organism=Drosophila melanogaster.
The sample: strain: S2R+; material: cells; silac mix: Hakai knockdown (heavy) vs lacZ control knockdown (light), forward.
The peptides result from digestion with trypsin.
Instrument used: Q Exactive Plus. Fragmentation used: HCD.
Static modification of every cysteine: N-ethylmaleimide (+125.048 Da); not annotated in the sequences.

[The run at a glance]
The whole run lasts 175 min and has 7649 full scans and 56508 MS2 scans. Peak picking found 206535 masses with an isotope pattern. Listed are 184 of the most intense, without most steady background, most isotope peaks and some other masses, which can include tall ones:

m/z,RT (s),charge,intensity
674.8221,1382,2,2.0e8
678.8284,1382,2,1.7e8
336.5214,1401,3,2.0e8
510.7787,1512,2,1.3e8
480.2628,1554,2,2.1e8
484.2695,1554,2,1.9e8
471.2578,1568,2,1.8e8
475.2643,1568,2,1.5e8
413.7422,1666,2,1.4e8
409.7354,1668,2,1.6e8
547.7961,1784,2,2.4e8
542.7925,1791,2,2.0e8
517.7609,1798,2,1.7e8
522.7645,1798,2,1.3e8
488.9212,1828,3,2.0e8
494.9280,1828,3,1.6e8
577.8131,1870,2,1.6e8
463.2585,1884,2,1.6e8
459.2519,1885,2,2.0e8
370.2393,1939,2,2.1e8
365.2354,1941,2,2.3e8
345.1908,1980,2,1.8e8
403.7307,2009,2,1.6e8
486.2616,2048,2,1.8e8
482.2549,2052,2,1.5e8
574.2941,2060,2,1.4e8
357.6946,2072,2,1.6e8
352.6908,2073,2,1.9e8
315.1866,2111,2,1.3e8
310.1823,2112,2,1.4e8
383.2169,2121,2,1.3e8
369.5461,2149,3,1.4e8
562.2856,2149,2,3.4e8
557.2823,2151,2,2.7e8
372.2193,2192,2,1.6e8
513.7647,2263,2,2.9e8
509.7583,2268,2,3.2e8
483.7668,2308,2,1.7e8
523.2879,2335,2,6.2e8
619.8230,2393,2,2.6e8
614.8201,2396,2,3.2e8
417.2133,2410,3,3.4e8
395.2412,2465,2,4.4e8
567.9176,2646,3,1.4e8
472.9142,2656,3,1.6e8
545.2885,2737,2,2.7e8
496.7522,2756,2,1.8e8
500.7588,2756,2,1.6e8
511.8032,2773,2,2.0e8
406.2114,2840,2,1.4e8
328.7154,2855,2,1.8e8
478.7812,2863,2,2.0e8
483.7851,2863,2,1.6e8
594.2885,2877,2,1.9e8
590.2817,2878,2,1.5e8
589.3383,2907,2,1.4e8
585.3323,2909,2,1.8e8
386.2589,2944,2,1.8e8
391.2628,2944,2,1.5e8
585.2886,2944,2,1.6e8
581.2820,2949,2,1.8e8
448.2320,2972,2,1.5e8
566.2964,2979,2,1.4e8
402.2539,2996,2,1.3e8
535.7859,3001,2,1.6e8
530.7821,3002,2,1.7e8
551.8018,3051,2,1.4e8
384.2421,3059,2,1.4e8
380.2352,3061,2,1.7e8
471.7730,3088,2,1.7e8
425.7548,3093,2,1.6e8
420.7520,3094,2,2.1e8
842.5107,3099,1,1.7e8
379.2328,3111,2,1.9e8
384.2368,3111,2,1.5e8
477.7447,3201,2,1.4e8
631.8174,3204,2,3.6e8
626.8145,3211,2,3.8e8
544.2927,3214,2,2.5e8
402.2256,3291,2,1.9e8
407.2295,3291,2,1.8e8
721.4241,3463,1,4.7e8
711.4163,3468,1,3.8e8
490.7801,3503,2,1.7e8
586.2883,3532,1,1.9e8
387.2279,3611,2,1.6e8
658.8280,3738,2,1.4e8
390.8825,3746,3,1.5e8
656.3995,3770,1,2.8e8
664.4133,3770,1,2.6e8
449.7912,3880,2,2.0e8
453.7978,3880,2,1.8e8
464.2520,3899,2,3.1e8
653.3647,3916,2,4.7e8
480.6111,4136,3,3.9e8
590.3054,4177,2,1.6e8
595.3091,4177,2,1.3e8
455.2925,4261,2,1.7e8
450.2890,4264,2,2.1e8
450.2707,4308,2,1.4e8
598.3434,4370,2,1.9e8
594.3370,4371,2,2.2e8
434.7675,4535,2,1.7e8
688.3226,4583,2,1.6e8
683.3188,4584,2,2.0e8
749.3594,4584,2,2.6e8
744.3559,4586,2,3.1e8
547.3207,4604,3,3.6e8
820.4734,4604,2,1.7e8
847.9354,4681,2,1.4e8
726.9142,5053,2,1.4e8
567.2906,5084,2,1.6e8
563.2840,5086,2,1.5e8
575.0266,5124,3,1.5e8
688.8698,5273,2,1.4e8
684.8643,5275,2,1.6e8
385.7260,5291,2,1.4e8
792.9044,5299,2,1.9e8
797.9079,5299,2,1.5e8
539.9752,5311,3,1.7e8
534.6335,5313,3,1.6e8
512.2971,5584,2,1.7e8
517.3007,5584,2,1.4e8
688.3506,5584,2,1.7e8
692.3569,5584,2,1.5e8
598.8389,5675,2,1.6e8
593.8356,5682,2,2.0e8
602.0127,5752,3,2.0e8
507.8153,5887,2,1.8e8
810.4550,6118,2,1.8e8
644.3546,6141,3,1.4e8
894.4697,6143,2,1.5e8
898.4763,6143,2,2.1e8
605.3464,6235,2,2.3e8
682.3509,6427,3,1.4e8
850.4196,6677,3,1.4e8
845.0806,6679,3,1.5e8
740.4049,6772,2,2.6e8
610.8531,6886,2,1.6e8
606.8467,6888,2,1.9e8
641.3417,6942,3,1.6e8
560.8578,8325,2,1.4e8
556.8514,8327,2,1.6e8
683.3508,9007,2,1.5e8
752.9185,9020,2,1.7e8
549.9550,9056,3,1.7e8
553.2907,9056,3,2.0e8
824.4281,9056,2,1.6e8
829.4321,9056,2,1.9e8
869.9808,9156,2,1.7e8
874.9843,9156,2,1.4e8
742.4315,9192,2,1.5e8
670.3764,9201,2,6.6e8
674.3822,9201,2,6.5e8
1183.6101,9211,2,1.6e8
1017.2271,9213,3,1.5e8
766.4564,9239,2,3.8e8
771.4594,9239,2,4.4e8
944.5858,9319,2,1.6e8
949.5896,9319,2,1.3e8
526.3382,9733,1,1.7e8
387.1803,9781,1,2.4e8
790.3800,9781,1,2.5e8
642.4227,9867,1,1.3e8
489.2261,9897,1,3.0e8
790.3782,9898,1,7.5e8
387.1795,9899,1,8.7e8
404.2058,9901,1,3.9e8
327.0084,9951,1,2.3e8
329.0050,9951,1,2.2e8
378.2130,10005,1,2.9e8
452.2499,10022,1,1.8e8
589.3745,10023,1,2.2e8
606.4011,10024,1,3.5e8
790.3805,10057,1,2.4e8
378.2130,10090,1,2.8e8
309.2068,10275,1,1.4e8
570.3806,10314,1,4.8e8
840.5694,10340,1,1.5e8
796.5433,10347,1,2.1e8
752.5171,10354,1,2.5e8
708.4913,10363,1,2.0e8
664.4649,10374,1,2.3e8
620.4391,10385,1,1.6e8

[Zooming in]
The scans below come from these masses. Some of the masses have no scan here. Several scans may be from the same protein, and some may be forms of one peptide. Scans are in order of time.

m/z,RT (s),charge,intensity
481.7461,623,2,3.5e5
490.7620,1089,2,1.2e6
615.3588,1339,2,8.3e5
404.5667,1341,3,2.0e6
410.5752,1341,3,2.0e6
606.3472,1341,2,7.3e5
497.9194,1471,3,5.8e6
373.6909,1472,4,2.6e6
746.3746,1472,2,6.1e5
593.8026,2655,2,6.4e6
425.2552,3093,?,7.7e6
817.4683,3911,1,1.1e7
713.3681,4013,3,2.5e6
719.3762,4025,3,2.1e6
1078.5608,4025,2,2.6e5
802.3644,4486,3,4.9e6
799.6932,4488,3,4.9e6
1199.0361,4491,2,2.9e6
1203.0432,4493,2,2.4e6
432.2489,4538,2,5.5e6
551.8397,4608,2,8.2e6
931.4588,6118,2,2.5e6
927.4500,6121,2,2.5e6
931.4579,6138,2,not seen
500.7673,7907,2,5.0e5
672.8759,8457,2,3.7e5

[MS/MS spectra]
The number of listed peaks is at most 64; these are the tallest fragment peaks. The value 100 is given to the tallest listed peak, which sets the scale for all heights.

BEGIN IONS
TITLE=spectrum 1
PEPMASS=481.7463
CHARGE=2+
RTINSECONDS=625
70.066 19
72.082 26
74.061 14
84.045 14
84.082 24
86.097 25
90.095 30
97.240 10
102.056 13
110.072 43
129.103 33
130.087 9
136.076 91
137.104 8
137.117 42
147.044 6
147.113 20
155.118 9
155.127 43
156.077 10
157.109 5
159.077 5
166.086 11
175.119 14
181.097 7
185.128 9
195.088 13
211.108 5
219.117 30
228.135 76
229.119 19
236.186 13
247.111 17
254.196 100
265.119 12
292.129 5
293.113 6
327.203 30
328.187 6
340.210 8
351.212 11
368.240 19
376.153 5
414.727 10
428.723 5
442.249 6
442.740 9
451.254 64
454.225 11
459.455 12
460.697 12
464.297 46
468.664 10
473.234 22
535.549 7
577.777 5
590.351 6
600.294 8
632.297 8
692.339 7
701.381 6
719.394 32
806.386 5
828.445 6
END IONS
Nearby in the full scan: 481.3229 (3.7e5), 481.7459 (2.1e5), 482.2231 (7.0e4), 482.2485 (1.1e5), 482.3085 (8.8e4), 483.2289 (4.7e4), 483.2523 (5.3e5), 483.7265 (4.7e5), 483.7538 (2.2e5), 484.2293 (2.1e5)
Rank 1: RNPTMTSR (confidence 90%)
Annotated peaks: imm. P = 70.066 | imm. T = 74.061 | y1-H2O = 157.109 | y1 = 175.119 | a3 = 340.210 | precursor-NH3++ = 473.234 | b5 = 600.294 | y6 = 692.339 | y7 = 806.386

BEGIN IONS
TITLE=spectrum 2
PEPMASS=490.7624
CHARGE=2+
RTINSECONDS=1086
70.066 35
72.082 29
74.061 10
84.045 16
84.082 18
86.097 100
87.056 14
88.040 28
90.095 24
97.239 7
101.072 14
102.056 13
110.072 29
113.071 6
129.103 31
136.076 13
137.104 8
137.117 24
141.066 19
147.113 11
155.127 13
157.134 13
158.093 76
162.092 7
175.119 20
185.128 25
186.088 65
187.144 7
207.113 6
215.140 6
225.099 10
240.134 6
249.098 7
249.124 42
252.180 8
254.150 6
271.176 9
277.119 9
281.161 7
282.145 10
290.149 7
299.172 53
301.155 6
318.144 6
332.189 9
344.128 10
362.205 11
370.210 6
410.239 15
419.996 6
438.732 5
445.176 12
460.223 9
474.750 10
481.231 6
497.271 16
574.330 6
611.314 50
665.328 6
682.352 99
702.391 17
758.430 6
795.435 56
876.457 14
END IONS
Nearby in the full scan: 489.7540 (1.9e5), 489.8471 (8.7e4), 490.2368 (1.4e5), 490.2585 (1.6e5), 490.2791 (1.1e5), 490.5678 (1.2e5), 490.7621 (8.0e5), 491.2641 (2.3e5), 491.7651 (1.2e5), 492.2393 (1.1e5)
Rank 1: NALANSPQR(+10) (confidence 99%)
Annotated peaks: imm. P = 70.066 | imm. Q-NH3 = 84.045 | imm. L/I = 86.097 | a1 = 87.056 | imm. Q = 101.072 | a2 = 158.093 | y1 = 185.128 | b2 = 186.088 | y4-H2O++ = 240.134 | a3 = 271.176 | b3-H2O = 281.161 | b3-NH3 = 282.145 | b3 = 299.172 | b4 = 370.210 | y3 = 410.239 | y4 = 497.271 | y5 = 611.314 | y6-NH3 = 665.328 | y6 = 682.352 | y7 = 795.435

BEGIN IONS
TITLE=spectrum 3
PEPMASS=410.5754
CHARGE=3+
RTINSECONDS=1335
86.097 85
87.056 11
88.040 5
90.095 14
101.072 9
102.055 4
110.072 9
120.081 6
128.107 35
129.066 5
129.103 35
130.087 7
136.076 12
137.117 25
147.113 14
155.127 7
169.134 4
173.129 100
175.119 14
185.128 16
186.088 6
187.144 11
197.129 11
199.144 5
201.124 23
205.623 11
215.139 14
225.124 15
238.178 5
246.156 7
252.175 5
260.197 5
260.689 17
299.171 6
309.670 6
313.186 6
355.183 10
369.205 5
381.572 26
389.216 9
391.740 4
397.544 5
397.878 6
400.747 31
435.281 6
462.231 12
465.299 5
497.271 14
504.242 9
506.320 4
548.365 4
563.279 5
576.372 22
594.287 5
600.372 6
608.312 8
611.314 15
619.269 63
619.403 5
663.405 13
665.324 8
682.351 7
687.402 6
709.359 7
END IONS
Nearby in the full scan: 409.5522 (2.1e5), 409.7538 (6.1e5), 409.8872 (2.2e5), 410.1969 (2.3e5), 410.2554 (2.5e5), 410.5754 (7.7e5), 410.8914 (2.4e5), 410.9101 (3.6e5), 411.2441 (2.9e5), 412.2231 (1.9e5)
Compared with scan 2, this peptide measures about 249.19 Da heavier. Shared peaks include scan 2's y1, y4, y5 and y6. Moved by the same mass: scan 2's b2 to 435.281 (b4 here), b3 to 548.365 (b5 here), b4 to 619.403 (b6 here).
Rank 1: LK(+8)NALANSPQR(+10) (confidence 95%)
Annotated peaks: imm. L/I = 86.097 | imm. N = 87.056 | imm. Q = 101.072 | y1 = 185.128 | y3++ = 205.623 | internal NAL = 299.171 | y2 = 313.186 | y7-H2O++ = 389.216 | b4 = 435.281 | y4 = 497.271 | b5 = 548.365 | y5-NH3 = 594.287 | y5 = 611.314 | b6 = 619.403 | y6-NH3 = 665.324 | y6 = 682.351

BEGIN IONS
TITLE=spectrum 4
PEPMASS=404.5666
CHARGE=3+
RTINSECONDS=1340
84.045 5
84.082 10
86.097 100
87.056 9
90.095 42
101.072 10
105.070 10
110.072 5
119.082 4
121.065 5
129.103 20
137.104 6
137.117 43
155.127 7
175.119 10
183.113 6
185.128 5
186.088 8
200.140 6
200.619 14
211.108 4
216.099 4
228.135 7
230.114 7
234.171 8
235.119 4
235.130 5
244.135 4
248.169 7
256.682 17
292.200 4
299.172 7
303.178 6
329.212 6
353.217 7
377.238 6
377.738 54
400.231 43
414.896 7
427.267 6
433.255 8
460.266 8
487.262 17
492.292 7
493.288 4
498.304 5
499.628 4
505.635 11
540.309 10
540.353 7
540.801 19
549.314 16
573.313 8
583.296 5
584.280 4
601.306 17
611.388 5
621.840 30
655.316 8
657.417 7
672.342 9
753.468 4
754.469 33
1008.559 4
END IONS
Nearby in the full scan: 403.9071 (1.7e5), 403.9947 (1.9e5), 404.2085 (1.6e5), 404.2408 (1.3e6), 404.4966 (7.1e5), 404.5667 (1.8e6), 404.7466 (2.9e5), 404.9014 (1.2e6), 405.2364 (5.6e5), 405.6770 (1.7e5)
Rank 1: LKNALANSPQR (confidence 98%)
Annotated peaks: imm. Q-NH3 = 84.045 | imm. K-NH3 = 84.082 | imm. L/I = 86.097 | imm. N = 87.056 | imm. Q = 101.072 | y1 = 175.119 | y3++ = 200.619 | y4-H2O++ = 235.130 | y4++ = 244.135 | internal NAL = 299.172 | y2 = 303.178 | y3 = 400.231 | b4 = 427.267 | y4 = 487.262 | b5 = 540.353 | y10-H2O++ = 540.801 | y5-H2O = 583.296 | y5-NH3 = 584.280 | y5 = 601.306 | b6 = 611.388 | y6-NH3 = 655.316 | y6 = 672.342

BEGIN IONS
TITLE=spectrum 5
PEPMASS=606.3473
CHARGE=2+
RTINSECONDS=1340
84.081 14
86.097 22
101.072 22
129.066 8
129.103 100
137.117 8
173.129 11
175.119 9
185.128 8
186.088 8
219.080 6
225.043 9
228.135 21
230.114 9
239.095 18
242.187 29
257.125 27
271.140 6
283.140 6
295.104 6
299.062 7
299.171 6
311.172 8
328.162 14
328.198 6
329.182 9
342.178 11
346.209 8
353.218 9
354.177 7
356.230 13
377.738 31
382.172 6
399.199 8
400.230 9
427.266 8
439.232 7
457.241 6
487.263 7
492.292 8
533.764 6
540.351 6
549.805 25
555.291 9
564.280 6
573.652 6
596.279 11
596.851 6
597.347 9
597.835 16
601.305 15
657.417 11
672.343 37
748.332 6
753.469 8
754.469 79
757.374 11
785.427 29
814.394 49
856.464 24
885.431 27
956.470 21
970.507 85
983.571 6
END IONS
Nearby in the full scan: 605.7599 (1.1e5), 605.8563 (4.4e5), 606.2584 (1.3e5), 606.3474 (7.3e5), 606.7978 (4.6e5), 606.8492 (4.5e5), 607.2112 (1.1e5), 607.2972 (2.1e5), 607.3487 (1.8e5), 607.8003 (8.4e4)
Same neutral mass as scan 4, at another charge and at about the same time. The peaks in common include scan 4's b4, b5, y1, y3, y4, y5 and y6.
Rank 1: LKNALANSPQR (confidence 99%)
Annotated peaks: imm. K-NH3 = 84.081 | imm. L/I = 86.097 | imm. Q = 101.072 | y1 = 175.119 | b2 = 242.187 | internal NAL = 299.171 | y6-NH3++ = 328.162 | b3 = 356.230 | y3 = 400.230 | b4 = 427.266 | y4 = 487.263 | b5 = 540.351 | y10++ = 549.805 | precursor-H2O++ = 597.347 | precursor-NH3++ = 597.835 | y5 = 601.305 | y6 = 672.343 | y7 = 785.427 | y8 = 856.464 | y9 = 970.507

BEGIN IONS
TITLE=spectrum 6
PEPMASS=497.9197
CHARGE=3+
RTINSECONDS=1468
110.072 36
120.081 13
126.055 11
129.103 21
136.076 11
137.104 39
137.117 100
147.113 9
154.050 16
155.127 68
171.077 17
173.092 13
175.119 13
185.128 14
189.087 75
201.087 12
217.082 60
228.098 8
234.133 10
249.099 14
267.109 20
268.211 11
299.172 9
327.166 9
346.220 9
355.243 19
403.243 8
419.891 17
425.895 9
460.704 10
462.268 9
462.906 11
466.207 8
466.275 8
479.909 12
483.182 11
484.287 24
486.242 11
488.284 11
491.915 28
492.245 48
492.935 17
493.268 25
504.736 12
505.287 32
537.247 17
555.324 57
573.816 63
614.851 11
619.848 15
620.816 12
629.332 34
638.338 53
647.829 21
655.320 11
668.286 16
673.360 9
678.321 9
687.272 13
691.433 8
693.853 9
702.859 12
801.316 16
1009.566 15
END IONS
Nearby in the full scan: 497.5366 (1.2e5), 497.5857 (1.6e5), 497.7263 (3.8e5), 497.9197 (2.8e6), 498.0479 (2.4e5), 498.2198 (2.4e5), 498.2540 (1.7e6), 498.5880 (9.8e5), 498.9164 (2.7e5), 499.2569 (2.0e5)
Rank 1: SEEHGFNK(+8)AESLK(+8) (confidence 99%)
Annotated peaks: imm. H = 110.072 | imm. F = 120.081 | y1-H2O = 137.117 | y1 = 155.127 | internal AE-CO = 173.092 | a2 = 189.087 | internal AE = 201.087 | b2 = 217.082 | y4-NH3++ = 234.133 | internal EH-H2O = 249.099 | internal EH = 267.109 | y2 = 268.211 | y6++ = 346.220 | y3 = 355.243 | y7++ = 403.243 | y11+++ = 425.895 | b8-NH3++ = 460.704 | y4-H2O = 466.275 | b4 = 483.182 | y4 = 484.287 | precursor-H2O+++ = 491.915 | precursor-NH3+++ = 492.245 | b9++ = 504.736 | y9++ = 505.287 | y5 = 555.324 | y10++ = 573.816 | y11-H2O++ = 629.332 | y11++ = 638.338 | b6 = 687.272 | y6 = 691.433 | y12-H2O++ = 693.853 | y12++ = 702.859 | b7 = 801.316 | y9 = 1009.566

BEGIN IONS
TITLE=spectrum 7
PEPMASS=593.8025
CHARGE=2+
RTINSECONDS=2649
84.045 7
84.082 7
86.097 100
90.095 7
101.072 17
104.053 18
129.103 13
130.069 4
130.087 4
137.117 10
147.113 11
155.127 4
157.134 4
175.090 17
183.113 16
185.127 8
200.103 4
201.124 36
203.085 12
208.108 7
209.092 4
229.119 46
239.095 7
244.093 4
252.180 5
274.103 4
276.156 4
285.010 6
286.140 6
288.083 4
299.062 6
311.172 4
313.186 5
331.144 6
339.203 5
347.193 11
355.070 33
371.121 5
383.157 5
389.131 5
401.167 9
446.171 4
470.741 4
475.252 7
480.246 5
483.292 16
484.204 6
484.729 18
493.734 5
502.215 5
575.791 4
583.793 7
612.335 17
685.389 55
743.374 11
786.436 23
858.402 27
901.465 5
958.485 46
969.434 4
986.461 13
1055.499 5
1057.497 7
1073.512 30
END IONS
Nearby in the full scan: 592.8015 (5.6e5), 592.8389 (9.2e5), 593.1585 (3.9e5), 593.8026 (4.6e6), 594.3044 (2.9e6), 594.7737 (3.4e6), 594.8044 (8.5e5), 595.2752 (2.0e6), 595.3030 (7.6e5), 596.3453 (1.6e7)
Rank 1: LDGDTPLQAEK (confidence 99%)
Annotated peaks: imm. E-H2O = 84.045 | imm. K-NH3 = 84.082 | imm. L/I = 86.097 | imm. Q = 101.072 | y1-H2O = 129.103 | y1-NH3 = 130.087 | y1 = 147.113 | internal QA = 200.103 | a2 = 201.124 | b2 = 229.119 | internal GDT = 274.103 | y2 = 276.156 | b3 = 286.140 | internal DGD = 288.083 | internal LQA = 313.186 | internal PLQ = 339.203 | y3 = 347.193 | b4-H2O = 383.157 | internal DGDT = 389.131 | b4 = 401.167 | y9-H2O++ = 470.741 | y4 = 475.252 | b5-H2O = 484.204 | b5 = 502.215 | y6 = 685.389 | y7 = 786.436 | y8 = 901.465 | y9 = 958.485 | y10-H2O = 1055.499 | y10 = 1073.512

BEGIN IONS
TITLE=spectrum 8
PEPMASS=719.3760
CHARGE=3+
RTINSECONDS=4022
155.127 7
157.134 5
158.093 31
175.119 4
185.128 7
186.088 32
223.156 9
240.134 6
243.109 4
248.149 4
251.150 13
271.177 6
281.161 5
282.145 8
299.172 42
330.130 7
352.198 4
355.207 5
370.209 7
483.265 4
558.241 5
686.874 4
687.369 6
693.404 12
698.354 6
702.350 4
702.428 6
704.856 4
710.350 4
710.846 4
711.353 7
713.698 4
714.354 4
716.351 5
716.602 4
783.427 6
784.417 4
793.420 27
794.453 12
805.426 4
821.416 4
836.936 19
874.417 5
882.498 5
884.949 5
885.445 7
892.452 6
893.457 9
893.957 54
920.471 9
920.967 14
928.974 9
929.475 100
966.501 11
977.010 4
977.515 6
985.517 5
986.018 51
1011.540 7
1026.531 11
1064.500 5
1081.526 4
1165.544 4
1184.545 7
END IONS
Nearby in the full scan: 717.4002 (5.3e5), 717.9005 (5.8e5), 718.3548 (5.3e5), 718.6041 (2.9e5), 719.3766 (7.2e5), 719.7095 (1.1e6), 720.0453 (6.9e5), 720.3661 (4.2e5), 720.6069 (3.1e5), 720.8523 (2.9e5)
Against scan 2, the neutral mass is about 1175.60 Da heavier. Shared peaks include scan 2's b2, b3 and b4.
Rank 1: NALANSPQR(+10)LDGDTPLQAEK(+8) (confidence 99%)
Annotated peaks: y1 = 155.127 | internal AL-CO = 157.134 | a2 = 158.093 | internal AL = 185.128 | b2 = 186.088 | a3 = 271.177 | b3-H2O = 281.161 | b3-NH3 = 282.145 | b3 = 299.172 | b4-H2O = 352.198 | y3 = 355.207 | b4 = 370.209 | y4 = 483.265 | y6 = 693.404 | precursor-NH3+++ = 713.698 | y14-H2O++ = 784.417 | y14++ = 793.420 | y7 = 794.453 | y15++ = 836.936 | y16-H2O++ = 884.949 | y16-NH3++ = 885.445 | y8-NH3 = 892.452 | y16++ = 893.957 | y17-H2O++ = 920.471 | y17-NH3++ = 920.967 | y17++ = 929.475 | y9 = 966.501 | y18-H2O++ = 977.010 | y18-H2O++ isotope = 977.515 | y18++ = 986.018 | y10-NH3 = 1064.500 | y10 = 1081.526

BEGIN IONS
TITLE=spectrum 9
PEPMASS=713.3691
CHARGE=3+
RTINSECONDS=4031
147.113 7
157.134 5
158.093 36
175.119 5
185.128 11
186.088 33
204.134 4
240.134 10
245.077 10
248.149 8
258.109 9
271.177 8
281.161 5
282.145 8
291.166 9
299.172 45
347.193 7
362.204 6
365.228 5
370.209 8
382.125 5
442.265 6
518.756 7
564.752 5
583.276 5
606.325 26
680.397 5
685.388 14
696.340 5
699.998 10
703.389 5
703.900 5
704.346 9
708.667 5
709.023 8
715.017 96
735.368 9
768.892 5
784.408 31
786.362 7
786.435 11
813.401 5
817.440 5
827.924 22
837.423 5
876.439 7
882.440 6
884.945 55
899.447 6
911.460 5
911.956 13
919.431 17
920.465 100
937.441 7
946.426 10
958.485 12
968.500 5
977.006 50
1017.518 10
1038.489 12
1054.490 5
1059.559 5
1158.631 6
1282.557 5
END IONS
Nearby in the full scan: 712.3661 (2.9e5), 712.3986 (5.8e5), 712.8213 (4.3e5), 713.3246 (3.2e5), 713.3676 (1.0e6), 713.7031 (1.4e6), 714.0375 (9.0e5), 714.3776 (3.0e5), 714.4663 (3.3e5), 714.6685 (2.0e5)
Relative to scan 7, this peptide measures about 951.50 Da heavier. Shared peaks include that scan's y1, y3, y6, y7 and y9.
Rank 1: NALANSPQRLDGDTPLQAEK (confidence 99%)
Annotated peaks: y1 = 147.113 | internal AL-CO = 157.134 | a2 = 158.093 | internal AL = 185.128 | b2 = 186.088 | a3 = 271.177 | b3-H2O = 281.161 | b3-NH3 = 282.145 | b3 = 299.172 | y3 = 347.193 | b4 = 370.209 | y6 = 685.388 | y14++ = 784.408 | y7 = 786.435 | y15++ = 827.924 | y16-NH3++ = 876.439 | y16++ = 884.945 | y17-H2O++ = 911.460 | y17-NH3++ = 911.956 | y17++ = 920.465 | y9 = 958.485 | y18-NH3++ = 968.500 | y18++ = 977.006

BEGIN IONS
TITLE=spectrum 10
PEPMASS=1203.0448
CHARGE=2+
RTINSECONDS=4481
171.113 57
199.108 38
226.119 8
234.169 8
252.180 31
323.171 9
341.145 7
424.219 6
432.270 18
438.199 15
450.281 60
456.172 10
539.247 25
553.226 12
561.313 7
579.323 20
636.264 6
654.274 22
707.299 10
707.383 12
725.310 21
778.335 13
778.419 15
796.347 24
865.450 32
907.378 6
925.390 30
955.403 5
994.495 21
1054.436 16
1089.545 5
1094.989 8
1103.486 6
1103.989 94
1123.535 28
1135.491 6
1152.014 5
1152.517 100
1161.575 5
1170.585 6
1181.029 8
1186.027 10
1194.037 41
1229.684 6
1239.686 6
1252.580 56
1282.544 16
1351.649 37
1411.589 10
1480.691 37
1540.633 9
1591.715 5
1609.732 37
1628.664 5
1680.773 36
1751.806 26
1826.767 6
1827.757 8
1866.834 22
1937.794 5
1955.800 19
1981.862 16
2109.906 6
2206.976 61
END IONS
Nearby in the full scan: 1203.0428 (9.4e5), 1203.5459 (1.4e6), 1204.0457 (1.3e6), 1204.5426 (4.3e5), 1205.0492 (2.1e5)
Rank 1: TPPQDDAAEEVEEESAQEPTPK(+8) (confidence 99%)
Annotated peaks: a2 = 171.113 | b2 = 199.108 | internal PQ = 226.119 | y2-H2O = 234.169 | y2 = 252.180 | internal PPQ = 323.171 | internal PQD = 341.145 | b4 = 424.219 | y4-H2O = 432.270 | internal PPQD = 438.199 | y4 = 450.281 | internal PQDD = 456.172 | b5 = 539.247 | internal PPQDD = 553.226 | y5-H2O = 561.313 | y5 = 579.323 | b6-H2O = 636.264 | b6 = 654.274 | b7-H2O = 707.299 | y6 = 707.383 | b7 = 725.310 | b8-H2O = 778.335 | y7 = 778.419 | b8 = 796.347 | y8 = 865.450 | b9-H2O = 907.378 | b9 = 925.390 | y9 = 994.495 | b10 = 1054.436 | y20-H2O++ = 1094.989 | y20++ = 1103.989 | y10 = 1123.535 | b11-H2O = 1135.491 | y21++ = 1152.517 | precursor-H2O++ = 1194.037 | y11 = 1252.580 | b12 = 1282.544 | y12 = 1351.649 | b13 = 1411.589 | y13 = 1480.691 | b14 = 1540.633 | y14-H2O = 1591.715 | y14 = 1609.732 | y15 = 1680.773 | y16 = 1751.806 | b17 = 1826.767 | b17 isotope = 1827.757 | y17 = 1866.834 | b18-H2O = 1937.794 | b18 = 1955.800 | y18 = 1981.862 | y19 = 2109.906 | y20 = 2206.976

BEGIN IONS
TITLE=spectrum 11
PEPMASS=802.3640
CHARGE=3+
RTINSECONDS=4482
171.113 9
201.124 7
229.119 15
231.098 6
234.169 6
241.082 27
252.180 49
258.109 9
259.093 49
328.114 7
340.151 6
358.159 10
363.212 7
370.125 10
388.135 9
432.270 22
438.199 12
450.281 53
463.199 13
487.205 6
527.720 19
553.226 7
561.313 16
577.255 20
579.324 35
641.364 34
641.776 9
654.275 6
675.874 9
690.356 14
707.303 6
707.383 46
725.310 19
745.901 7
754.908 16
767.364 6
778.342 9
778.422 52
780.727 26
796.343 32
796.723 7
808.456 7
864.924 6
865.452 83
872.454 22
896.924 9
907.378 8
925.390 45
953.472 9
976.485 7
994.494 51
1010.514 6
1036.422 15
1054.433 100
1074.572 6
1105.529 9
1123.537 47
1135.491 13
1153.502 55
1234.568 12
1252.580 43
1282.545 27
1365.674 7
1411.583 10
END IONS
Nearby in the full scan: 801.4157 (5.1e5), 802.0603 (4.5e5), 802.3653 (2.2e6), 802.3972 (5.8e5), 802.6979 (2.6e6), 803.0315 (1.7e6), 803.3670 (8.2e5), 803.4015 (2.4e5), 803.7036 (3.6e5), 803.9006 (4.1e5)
Same neutral mass as scan 10, in a different charge state and at about the same time. The peaks in common include scan 10's y4, y5, y6, y7, y8, y9, y10 and y11.
Rank 1: TPPQDDAAEEVEEESAQEPTPK(+8) (confidence 95%)
Annotated peaks: a2 = 171.113 | internal EV-CO = 201.124 | internal EV = 229.119 | internal EE-CO = 231.098 | y2-H2O = 234.169 | internal EE-H2O = 241.082 | y2 = 252.180 | internal QE = 258.109 | internal EE = 259.093 | internal EEV-H2O = 340.151 | internal EEV = 358.159 | internal EEE-H2O = 370.125 | internal EEE = 388.135 | y4-H2O = 432.270 | internal PPQD = 438.199 | y4 = 450.281 | internal EEVE = 487.205 | internal PPQDD = 553.226 | y5-H2O = 561.313 | y5 = 579.324 | b6 = 654.275 | y6-NH3 = 690.356 | b7-H2O = 707.303 | y6 = 707.383 | b7 = 725.310 | b8-H2O = 778.342 | y7 = 778.422 | b8 = 796.343 | y8 = 865.452 | b9-H2O = 907.378 | b9 = 925.390 | y9-H2O = 976.485 | y9 = 994.494 | b10-H2O = 1036.422 | b10 = 1054.433 | y10-H2O = 1105.529 | y10 = 1123.537 | b11-H2O = 1135.491 | b11 = 1153.502 | y11-H2O = 1234.568 | y11 = 1252.580 | b12 = 1282.545 | b13 = 1411.583

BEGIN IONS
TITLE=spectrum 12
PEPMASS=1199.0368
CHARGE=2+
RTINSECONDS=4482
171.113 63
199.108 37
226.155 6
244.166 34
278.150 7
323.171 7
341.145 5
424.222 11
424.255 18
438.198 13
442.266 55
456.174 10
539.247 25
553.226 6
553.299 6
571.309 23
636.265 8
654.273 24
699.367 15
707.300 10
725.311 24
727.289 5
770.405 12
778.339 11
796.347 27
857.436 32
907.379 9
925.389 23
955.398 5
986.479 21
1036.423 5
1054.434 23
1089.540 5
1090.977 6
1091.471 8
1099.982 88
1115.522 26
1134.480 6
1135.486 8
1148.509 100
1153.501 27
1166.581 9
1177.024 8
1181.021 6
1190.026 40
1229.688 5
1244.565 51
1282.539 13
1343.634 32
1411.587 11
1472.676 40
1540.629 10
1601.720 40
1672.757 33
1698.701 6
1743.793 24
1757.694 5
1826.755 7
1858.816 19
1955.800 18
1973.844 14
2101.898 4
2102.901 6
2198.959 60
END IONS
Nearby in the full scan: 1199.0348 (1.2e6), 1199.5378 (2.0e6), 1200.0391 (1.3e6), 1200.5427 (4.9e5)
Compared with scan 11, this peptide measures about 8.01 Da lighter. Recurring here: scan 11's b6, b7, b8, b9, b10, b11, b12 and b13. Moved by the same mass: scan 11's y2 to 244.166, y4 to 442.266, y5 to 571.309, y6 to 699.367, y7 to 770.405.
Rank 1: TPPQDDAAEEVEEESAQEPTPK (confidence 99%)
Annotated peaks: a2 = 171.113 | b2 = 199.108 | y2-H2O = 226.155 | y2 = 244.166 | b3-H2O = 278.150 | internal PPQ = 323.171 | internal PQD = 341.145 | b4 = 424.222 | y4-H2O = 424.255 | internal PPQD = 438.198 | y4 = 442.266 | internal PQDD = 456.174 | b5 = 539.247 | internal PPQDD = 553.226 | y5-H2O = 553.299 | y5 = 571.309 | b6-H2O = 636.265 | b6 = 654.273 | y6 = 699.367 | b7-H2O = 707.300 | b7 = 725.311 | y7 = 770.405 | b8-H2O = 778.339 | b8 = 796.347 | y8 = 857.436 | b9-H2O = 907.379 | b9 = 925.389 | y9 = 986.479 | b10-H2O = 1036.423 | b10 = 1054.434 | y20-H2O++ = 1090.977 | y20-NH3++ = 1091.471 | y20++ = 1099.982 | y10 = 1115.522 | b11-H2O = 1135.486 | y21++ = 1148.509 | b11 = 1153.501 | precursor-H2O++ = 1190.026 | y11 = 1244.565 | b12 = 1282.539 | y12 = 1343.634 | b13 = 1411.587 | y13 = 1472.676 | b14 = 1540.629 | y14 = 1601.720 | y15 = 1672.757 | b16 = 1698.701 | y16 = 1743.793 | b17 = 1826.755 | y17 = 1858.816 | b18 = 1955.800 | y18 = 1973.844 | y19 = 2101.898 | y19 isotope = 2102.901 | y20 = 2198.959

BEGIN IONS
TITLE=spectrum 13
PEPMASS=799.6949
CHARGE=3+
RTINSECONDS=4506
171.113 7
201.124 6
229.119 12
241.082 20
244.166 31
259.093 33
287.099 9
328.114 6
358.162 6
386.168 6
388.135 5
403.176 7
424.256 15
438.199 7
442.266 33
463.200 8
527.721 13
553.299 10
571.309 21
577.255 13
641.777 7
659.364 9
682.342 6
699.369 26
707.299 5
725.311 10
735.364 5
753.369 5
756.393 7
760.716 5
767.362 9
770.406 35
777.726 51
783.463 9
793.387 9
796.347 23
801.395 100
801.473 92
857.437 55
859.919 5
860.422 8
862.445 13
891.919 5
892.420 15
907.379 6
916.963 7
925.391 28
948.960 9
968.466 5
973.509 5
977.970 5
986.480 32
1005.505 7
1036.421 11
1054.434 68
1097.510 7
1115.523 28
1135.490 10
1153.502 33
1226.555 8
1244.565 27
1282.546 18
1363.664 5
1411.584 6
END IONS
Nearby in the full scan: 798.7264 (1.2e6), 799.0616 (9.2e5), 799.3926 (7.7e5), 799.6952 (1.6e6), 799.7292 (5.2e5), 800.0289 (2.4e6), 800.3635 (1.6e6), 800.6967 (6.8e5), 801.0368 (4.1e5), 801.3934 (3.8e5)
Same neutral mass as scan 12, at another charge and at about the same time. The peaks in common include scan 12's y4, y5, y6, y7, y8, y9, y10 and y11.
Rank 1: TPPQDDAAEEVEEESAQEPTPK (confidence 95%)
Annotated peaks: a2 = 171.113 | internal EV-CO = 201.124 | internal EV = 229.119 | internal EE-H2O = 241.082 | y2 = 244.166 | internal EE = 259.093 | internal EEV = 358.162 | internal EEE = 388.135 | y4-H2O = 424.256 | internal PPQD = 438.199 | y4 = 442.266 | y5-H2O = 553.299 | y5 = 571.309 | y6-NH3 = 682.342 | y6 = 699.369 | b7-H2O = 707.299 | b7 = 725.311 | y7 = 770.406 | b8 = 796.347 | y8 = 857.437 | b9-H2O = 907.379 | b9 = 925.391 | y9-H2O = 968.466 | y9 = 986.480 | b10-H2O = 1036.421 | b10 = 1054.434 | y10-H2O = 1097.510 | y10 = 1115.523 | b11-H2O = 1135.490 | b11 = 1153.502 | y11-H2O = 1226.555 | y11 = 1244.565 | b12 = 1282.546 | b13 = 1411.584

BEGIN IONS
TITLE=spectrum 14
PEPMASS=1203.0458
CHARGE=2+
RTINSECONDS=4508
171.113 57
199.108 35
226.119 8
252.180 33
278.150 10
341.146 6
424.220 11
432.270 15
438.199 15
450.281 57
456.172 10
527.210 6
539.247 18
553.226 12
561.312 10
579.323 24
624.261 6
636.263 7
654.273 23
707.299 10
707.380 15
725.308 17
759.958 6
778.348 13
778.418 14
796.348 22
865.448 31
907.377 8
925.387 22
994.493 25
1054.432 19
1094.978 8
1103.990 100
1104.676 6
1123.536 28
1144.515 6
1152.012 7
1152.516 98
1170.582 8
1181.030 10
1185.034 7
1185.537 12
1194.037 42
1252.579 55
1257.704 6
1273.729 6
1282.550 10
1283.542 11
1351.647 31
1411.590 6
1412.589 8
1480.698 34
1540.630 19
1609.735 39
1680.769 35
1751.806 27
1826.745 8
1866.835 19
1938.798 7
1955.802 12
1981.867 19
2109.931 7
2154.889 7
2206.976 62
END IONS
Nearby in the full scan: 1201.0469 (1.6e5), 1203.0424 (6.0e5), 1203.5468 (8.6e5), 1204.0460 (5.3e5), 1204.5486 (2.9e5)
The same precursor as scan 10 and at about the same time. Shared peaks include that scan's y15, y16, y17, y18, y19, y20, y20++ and y21++.
Rank 1: TPPQDDAAEEVEEESAQEPTPK(+8) (confidence 99%)
Annotated peaks: a2 = 171.113 | b2 = 199.108 | internal PQ = 226.119 | y2 = 252.180 | b3-H2O = 278.150 | internal PQD = 341.146 | b4 = 424.220 | y4-H2O = 432.270 | internal PPQD = 438.199 | y4 = 450.281 | internal PQDD = 456.172 | internal PQDDA = 527.210 | b5 = 539.247 | internal PPQDD = 553.226 | y5-H2O = 561.312 | y5 = 579.323 | internal PPQDDA = 624.261 | b6-H2O = 636.263 | b6 = 654.273 | b7-H2O = 707.299 | y6 = 707.380 | b7 = 725.308 | y7 = 778.418 | b8 = 796.348 | y8 = 865.448 | b9-H2O = 907.377 | b9 = 925.387 | y9 = 994.493 | b10 = 1054.432 | y20-H2O++ = 1094.978 | y20++ = 1103.990 | y10 = 1123.536 | y21++ = 1152.516 | precursor-H2O++ = 1194.037 | y11 = 1252.579 | b12 = 1282.550 | y12 = 1351.647 | b13 = 1411.590 | b13 isotope = 1412.589 | y13 = 1480.698 | b14 = 1540.630 | y14 = 1609.735 | y15 = 1680.769 | y16 = 1751.806 | b17 = 1826.745 | y17 = 1866.835 | b18 = 1955.802 | y18 = 1981.867 | y19 = 2109.931 | y20 = 2206.976

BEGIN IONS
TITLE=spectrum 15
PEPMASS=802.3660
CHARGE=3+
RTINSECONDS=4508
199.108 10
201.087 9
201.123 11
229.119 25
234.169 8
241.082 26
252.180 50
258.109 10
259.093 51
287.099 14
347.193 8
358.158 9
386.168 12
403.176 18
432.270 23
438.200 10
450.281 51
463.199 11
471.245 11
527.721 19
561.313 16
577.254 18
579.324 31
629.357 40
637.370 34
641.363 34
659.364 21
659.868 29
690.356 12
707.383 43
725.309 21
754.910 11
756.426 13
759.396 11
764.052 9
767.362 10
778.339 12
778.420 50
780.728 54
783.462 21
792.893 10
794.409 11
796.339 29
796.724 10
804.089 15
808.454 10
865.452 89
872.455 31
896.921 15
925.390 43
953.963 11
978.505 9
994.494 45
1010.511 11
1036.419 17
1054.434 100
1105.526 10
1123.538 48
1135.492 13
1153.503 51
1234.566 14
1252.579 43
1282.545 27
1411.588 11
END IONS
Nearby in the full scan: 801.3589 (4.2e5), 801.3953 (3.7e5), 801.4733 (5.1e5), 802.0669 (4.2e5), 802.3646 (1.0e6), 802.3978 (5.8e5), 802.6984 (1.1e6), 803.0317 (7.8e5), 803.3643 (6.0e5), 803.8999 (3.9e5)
Same neutral mass as scan 14, in a different charge state and at about the same time. The peaks in common include scan 14's y4, y5, y6, y7, y8, y9, y10 and y11.
Rank 1: TPPQDDAAEEVEEESAQEPTPK(+8) (confidence 98%)
Annotated peaks: b2 = 199.108 | internal AE = 201.087 | internal EV-CO = 201.123 | internal EV = 229.119 | y2-H2O = 234.169 | internal EE-H2O = 241.082 | y2 = 252.180 | internal QE = 258.109 | internal EE = 259.093 | y4-H2O = 432.270 | internal PPQD = 438.200 | y4 = 450.281 | y5-H2O = 561.313 | y5 = 579.324 | y6-NH3 = 690.356 | y6 = 707.383 | b7 = 725.309 | b8-H2O = 778.339 | y7 = 778.420 | y8 = 865.452 | b9 = 925.390 | y9 = 994.494 | b10-H2O = 1036.419 | b10 = 1054.434 | y10-H2O = 1105.526 | y10 = 1123.538 | b11-H2O = 1135.492 | b11 = 1153.503 | y11-H2O = 1234.566 | y11 = 1252.579 | b12 = 1282.545 | b13 = 1411.588

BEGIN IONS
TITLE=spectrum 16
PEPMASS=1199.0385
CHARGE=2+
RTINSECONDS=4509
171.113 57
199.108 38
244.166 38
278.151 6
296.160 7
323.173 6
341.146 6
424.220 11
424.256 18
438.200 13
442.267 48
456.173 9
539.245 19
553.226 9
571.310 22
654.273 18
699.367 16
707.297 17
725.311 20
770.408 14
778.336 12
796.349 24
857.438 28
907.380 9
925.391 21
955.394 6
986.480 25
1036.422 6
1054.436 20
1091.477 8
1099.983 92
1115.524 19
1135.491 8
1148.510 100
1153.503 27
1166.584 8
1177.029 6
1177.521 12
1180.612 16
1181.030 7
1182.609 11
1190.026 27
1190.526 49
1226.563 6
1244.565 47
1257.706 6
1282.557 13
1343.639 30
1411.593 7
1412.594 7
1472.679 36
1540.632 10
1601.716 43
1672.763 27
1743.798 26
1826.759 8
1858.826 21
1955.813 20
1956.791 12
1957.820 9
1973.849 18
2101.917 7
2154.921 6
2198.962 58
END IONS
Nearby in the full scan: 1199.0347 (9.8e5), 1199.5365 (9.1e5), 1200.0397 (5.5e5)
Same neutral mass as scan 13, at another charge and at about the same time. Shared peaks include that scan's y4, y5, y6, y7, y8, y9, y10 and y11.
Rank 1: TPPQDDAAEEVEEESAQEPTPK (confidence 99%)
Annotated peaks: a2 = 171.113 | b2 = 199.108 | y2 = 244.166 | b3-H2O = 278.151 | b3 = 296.160 | internal PPQ = 323.173 | internal PQD = 341.146 | b4 = 424.220 | y4-H2O = 424.256 | internal PPQD = 438.200 | y4 = 442.267 | internal PQDD = 456.173 | b5 = 539.245 | internal PPQDD = 553.226 | y5 = 571.310 | b6 = 654.273 | y6 = 699.367 | b7-H2O = 707.297 | b7 = 725.311 | y7 = 770.408 | b8-H2O = 778.336 | b8 = 796.349 | y8 = 857.438 | b9-H2O = 907.380 | b9 = 925.391 | y9 = 986.480 | b10-H2O = 1036.422 | b10 = 1054.436 | y20-NH3++ = 1091.477 | y20++ = 1099.983 | y10 = 1115.524 | b11-H2O = 1135.491 | y21++ = 1148.510 | b11 = 1153.503 | precursor-H2O++ = 1190.026 | precursor-NH3++ = 1190.526 | y11-H2O = 1226.563 | y11 = 1244.565 | b12 = 1282.557 | y12 = 1343.639 | b13 = 1411.593 | b13 isotope = 1412.594 | y13 = 1472.679 | b14 = 1540.632 | y14 = 1601.716 | y15 = 1672.763 | y16 = 1743.798 | b17 = 1826.759 | y17 = 1858.826 | b18 = 1955.813 | y18 = 1973.849 | y19 = 2101.917 | y20 = 2198.962

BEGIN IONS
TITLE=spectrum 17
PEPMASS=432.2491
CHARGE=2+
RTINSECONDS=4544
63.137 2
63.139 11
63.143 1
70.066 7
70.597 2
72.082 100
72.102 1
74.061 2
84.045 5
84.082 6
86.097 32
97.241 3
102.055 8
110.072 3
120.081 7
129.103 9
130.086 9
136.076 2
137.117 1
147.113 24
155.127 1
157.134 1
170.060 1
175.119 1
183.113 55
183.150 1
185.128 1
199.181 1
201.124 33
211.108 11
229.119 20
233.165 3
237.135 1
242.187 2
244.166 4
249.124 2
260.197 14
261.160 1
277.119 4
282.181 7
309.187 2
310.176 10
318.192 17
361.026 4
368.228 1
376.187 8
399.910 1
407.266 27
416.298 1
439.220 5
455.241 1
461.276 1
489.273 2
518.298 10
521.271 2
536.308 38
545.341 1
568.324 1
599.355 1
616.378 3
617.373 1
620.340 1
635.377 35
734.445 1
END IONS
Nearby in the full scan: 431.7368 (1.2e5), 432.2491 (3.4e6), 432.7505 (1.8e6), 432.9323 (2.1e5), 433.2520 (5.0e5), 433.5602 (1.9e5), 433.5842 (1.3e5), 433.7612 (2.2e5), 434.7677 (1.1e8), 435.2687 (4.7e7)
Rank 1: EVVEFLK (confidence 99%)
Annotated peaks: imm. V = 72.082 | imm. E-H2O = 84.045 | imm. K-NH3 = 84.082 | imm. L/I = 86.097 | a1 = 102.055 | imm. F = 120.081 | y1-H2O = 129.103 | y1-NH3 = 130.086 | y1 = 147.113 | a2 = 201.124 | b2-H2O = 211.108 | b2 = 229.119 | internal FL-CO = 233.165 | y2-H2O = 242.187 | internal EF-CO = 249.124 | y2 = 260.197 | internal FL = 261.160 | internal EF = 277.119 | y5-H2O++ = 309.187 | b3-H2O = 310.176 | y5++ = 318.192 | internal VEF = 376.187 | y3 = 407.266 | b4-H2O = 439.220 | internal VEFL = 489.273 | y4-H2O = 518.298 | y4 = 536.308 | y5-H2O = 617.373 | y5 = 635.377 | y6 = 734.445

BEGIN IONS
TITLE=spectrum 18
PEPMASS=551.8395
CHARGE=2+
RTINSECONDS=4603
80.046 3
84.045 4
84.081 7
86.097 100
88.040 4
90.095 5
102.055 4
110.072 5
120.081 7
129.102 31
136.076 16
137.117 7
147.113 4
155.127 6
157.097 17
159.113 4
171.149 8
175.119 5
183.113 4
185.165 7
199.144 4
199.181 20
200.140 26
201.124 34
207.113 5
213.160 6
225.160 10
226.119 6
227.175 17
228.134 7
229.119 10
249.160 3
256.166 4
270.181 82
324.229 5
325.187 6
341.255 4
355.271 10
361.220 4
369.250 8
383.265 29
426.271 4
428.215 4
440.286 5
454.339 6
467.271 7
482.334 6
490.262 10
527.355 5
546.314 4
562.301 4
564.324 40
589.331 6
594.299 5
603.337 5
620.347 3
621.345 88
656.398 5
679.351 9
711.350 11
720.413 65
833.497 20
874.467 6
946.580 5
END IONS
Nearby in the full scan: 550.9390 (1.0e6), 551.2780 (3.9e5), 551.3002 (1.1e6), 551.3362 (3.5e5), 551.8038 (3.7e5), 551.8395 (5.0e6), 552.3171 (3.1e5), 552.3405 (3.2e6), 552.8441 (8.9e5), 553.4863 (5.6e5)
Rank 1: GVLLVGPPGTGK(+8) (confidence 99%)
Annotated peaks: imm. L/I = 86.097 | a2 = 129.102 | y1-H2O = 137.117 | y1 = 155.127 | b2 = 157.097 | internal VL-CO = 185.165 | internal LL-CO = 199.181 | internal VL = 213.160 | internal LL = 227.175 | b3 = 270.181 | a4 = 355.271 | b4 = 383.265 | a5 = 454.339 | y5 = 467.271 | b5 = 482.334 | y6-H2O = 546.314 | y6 = 564.324 | y7-H2O = 603.337 | y7 = 621.345 | y8 = 720.413 | y9 = 833.497 | y10 = 946.580

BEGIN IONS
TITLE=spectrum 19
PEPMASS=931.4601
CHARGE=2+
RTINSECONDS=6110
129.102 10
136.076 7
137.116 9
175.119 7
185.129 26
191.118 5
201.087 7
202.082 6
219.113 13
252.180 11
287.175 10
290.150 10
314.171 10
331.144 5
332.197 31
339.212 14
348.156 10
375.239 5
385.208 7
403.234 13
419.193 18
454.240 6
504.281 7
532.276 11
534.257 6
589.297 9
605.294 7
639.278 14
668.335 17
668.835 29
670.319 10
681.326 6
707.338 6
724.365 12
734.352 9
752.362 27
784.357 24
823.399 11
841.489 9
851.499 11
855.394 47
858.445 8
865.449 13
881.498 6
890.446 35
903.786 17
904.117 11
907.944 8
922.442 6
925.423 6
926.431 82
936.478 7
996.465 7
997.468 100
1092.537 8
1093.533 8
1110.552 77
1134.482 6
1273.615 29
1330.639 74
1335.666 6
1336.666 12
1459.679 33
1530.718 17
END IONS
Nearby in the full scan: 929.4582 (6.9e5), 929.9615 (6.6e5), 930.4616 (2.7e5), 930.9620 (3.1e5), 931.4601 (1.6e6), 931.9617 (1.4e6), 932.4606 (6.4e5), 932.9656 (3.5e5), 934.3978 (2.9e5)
Rank 1: IAFAEGYLAAANSEDSPK(+8) (confidence 99%)
Annotated peaks: imm. Y = 136.076 | y1-H2O = 137.116 | b2 = 185.129 | internal AF-CO = 191.118 | internal AE = 201.087 | internal NS = 202.082 | internal AF = 219.113 | y2 = 252.180 | internal AFA = 290.150 | b3 = 332.197 | y3 = 339.212 | internal FAE = 348.156 | a4 = 375.239 | b4 = 403.234 | internal AFAE = 419.193 | y4 = 454.240 | a5 = 504.281 | b5 = 532.276 | b6 = 589.297 | y6 = 670.319 | a7 = 724.365 | b7-H2O = 734.352 | b7 = 752.362 | y7 = 784.357 | y8 = 855.394 | b8 = 865.449 | y9 = 926.431 | b9 = 936.478 | y10 = 997.468 | y11-H2O = 1092.537 | y11-NH3 = 1093.533 | y11 = 1110.552 | y12 = 1273.615 | y13 = 1330.639 | y14 = 1459.679 | y15 = 1530.718

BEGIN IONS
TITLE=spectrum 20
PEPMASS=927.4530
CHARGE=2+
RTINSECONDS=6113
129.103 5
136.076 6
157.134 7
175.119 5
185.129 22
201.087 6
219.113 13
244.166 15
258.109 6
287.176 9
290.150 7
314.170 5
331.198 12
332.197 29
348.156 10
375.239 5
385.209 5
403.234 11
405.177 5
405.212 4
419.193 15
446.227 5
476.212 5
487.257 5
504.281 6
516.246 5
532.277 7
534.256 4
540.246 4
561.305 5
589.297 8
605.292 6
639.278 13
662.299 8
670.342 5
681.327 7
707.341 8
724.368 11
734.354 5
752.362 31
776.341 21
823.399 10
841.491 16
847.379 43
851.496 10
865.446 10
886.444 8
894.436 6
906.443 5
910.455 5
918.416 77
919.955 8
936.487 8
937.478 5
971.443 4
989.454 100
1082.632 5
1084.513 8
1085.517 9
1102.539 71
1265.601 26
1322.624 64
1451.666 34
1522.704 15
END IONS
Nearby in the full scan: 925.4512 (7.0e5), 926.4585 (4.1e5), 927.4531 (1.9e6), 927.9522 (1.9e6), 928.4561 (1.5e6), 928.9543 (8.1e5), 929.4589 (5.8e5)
Relative to scan 19, this peptide measures about 8.01 Da lighter. The peaks in common include scan 19's b2, b3, b4, b5, b6, b7, b8 and b9. Shifted by that mass: scan 19's y2 to 244.166, y3 to 331.198, y4 to 446.227, y6 to 662.299, y7 to 776.341.
Rank 1: IAFAEGYLAAANSEDSPK (confidence 99%)
Annotated peaks: y1-H2O = 129.103 | imm. Y = 136.076 | a2 = 157.134 | b2 = 185.129 | internal AE = 201.087 | internal AF = 219.113 | y2 = 244.166 | internal AEG = 258.109 | internal AFA = 290.150 | y3-NH3 = 314.170 | y3 = 331.198 | b3 = 332.197 | internal FAE = 348.156 | a4 = 375.239 | b4 = 403.234 | internal FAEG = 405.177 | internal GYLA = 405.212 | internal AFAE = 419.193 | y4 = 446.227 | a5 = 504.281 | b5 = 532.277 | a6 = 561.305 | b6 = 589.297 | y6 = 662.299 | a7 = 724.368 | b7-H2O = 734.354 | b7 = 752.362 | y7 = 776.341 | y8 = 847.379 | b8 = 865.446 | y9 = 918.416 | b9 = 936.487 | y10-H2O = 971.443 | y10 = 989.454 | y11-NH3 = 1085.517 | y11 = 1102.539 | y12 = 1265.601 | y13 = 1322.624 | y14 = 1451.666 | y15 = 1522.704

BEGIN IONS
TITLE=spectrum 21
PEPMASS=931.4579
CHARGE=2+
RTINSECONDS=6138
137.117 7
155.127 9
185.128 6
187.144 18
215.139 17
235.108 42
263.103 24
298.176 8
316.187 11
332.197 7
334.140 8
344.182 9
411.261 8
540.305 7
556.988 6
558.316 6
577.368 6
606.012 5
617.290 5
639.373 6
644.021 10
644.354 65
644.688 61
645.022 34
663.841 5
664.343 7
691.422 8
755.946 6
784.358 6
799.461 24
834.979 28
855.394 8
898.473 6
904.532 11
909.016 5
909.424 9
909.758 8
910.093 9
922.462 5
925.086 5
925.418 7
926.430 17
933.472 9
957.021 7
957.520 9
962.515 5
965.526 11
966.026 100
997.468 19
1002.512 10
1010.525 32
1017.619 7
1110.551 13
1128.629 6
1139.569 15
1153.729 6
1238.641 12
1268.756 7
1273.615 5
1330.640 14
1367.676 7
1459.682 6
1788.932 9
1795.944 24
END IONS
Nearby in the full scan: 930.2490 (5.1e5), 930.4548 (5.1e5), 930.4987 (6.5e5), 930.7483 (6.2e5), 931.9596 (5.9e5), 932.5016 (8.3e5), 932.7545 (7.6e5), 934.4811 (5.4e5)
The same precursor as scan 19 and at about the same time. Shared peaks include scan 19's y7, y8, y9, y10, y11, y12, y13 and y14.
Rank 1: IAFAEGYLAAANSEDSPK(+8) (confidence 90%)
Annotated peaks: y1-H2O = 137.117 | y1 = 155.127 | b2 = 185.128 | b3 = 332.197 | y7 = 784.358 | y8 = 855.394 | y9 = 926.430 | y10 = 997.468 | y11 = 1110.551 | y12 = 1273.615 | y13 = 1330.640 | y14 = 1459.682

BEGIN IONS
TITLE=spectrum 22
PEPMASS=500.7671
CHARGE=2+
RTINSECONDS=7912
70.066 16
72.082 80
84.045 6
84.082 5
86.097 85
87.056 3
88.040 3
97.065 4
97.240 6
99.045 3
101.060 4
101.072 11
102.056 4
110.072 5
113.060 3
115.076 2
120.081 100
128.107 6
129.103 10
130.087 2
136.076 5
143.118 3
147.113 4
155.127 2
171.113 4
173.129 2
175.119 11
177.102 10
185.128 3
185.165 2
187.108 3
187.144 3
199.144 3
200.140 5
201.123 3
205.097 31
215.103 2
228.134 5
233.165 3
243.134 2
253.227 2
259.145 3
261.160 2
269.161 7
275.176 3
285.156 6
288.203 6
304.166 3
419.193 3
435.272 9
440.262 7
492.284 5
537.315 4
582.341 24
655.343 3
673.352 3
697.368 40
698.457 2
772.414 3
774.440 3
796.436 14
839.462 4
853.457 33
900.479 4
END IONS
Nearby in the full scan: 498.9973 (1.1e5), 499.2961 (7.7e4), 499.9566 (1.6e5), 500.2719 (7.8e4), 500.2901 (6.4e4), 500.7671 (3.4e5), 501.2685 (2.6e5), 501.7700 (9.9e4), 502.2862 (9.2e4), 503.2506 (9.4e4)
Rank 1: FGVDFFIR (confidence 99%)
Annotated peaks: imm. V = 72.082 | imm. L/I = 86.097 | imm. D = 88.040 | imm. F = 120.081 | y1 = 175.119 | a2 = 177.102 | internal VD-CO = 187.108 | b2 = 205.097 | internal VD = 215.103 | internal FI-CO = 233.165 | internal FI = 261.160 | y2 = 288.203 | b3 = 304.166 | b4 = 419.193 | y3 = 435.272 | y4 = 582.341 | y5 = 697.368 | y6 = 796.436 | y7 = 853.457

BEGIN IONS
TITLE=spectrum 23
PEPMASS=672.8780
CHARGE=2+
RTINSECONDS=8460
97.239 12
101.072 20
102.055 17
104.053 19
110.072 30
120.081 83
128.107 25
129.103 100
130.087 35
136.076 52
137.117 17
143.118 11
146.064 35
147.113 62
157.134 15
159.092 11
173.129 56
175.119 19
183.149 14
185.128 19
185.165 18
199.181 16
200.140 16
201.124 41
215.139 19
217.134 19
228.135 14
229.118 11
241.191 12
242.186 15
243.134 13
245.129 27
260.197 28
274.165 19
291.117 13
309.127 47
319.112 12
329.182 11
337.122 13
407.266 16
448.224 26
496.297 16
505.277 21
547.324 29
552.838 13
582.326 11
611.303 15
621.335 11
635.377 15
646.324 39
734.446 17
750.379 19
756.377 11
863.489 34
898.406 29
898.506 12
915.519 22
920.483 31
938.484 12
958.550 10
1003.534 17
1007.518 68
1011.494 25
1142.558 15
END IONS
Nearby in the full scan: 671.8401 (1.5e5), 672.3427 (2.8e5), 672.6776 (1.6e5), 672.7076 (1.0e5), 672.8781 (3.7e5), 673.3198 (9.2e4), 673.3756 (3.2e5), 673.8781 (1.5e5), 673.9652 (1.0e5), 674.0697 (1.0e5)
Relative to scan 17, this peptide measures about 481.26 Da heavier. Recurring here: that scan's y1, y2, y3, y5 and y6.
Rank 1: (pyro)-QELKEVVEFLK (confidence 99%)
Annotated peaks: imm. Q = 101.072 | imm. E = 102.055 | imm. F = 120.081 | y1-H2O = 129.103 | y1-NH3 = 130.087 | y1 = 147.113 | y2-H2O = 242.186 | y2 = 260.197 | y3 = 407.266 | y8++ = 496.297 | y9++ = 552.838 | b5 = 611.303 | y5 = 635.377 | y6 = 734.446 | y7 = 863.489 | b8 = 938.484

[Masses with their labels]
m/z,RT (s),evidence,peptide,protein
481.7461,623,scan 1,RNPTMTSR,YME1L
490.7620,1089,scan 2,NALANSPQR(+10),YME1L
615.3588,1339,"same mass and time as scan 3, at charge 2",LK(+8)NALANSPQR(+10),YME1L
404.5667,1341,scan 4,LKNALANSPQR,YME1L
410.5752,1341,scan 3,LK(+8)NALANSPQR(+10),YME1L
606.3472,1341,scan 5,LKNALANSPQR,YME1L
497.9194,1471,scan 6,SEEHGFNK(+8)AESLK(+8),YME1L
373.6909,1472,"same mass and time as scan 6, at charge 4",SEEHGFNK(+8)AESLK(+8),YME1L
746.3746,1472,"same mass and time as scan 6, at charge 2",SEEHGFNK(+8)AESLK(+8),YME1L
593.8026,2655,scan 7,LDGDTPLQAEK,YME1L
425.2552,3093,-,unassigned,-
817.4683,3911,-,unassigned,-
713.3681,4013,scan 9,NALANSPQRLDGDTPLQAEK,YME1L
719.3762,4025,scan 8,NALANSPQR(+10)LDGDTPLQAEK(+8),YME1L
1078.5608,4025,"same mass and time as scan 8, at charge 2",NALANSPQR(+10)LDGDTPLQAEK(+8),YME1L
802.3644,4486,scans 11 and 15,TPPQDDAAEEVEEESAQEPTPK(+8),Rcc1
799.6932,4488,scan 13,TPPQDDAAEEVEEESAQEPTPK,Rcc1
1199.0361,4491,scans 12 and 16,TPPQDDAAEEVEEESAQEPTPK,Rcc1
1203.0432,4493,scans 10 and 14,TPPQDDAAEEVEEESAQEPTPK(+8),Rcc1
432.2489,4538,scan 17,EVVEFLK,YME1L
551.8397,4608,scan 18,GVLLVGPPGTGK(+8),YME1L
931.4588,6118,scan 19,IAFAEGYLAAANSEDSPK(+8),YME1L
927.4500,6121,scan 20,IAFAEGYLAAANSEDSPK,YME1L
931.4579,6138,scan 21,IAFAEGYLAAANSEDSPK(+8),YME1L
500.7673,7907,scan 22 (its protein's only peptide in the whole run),FGVDFFIR,Serine protease K12H4.7 (Q9VS02) (rests on one peptide)
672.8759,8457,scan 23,(pyro)-QELKEVVEFLK,YME1L

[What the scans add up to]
- Scans 1, 2, 3, 4, 5, 6, 7, 8, 9, 17, 18, 19, 20, 21 and 23: 10 peptides of ATP-dependent zinc metalloprotease YME1L (YME1L, F3YDF1). These scans cover residues 180-209, 217-247, 314-324 and 339-350 of its 740 residues.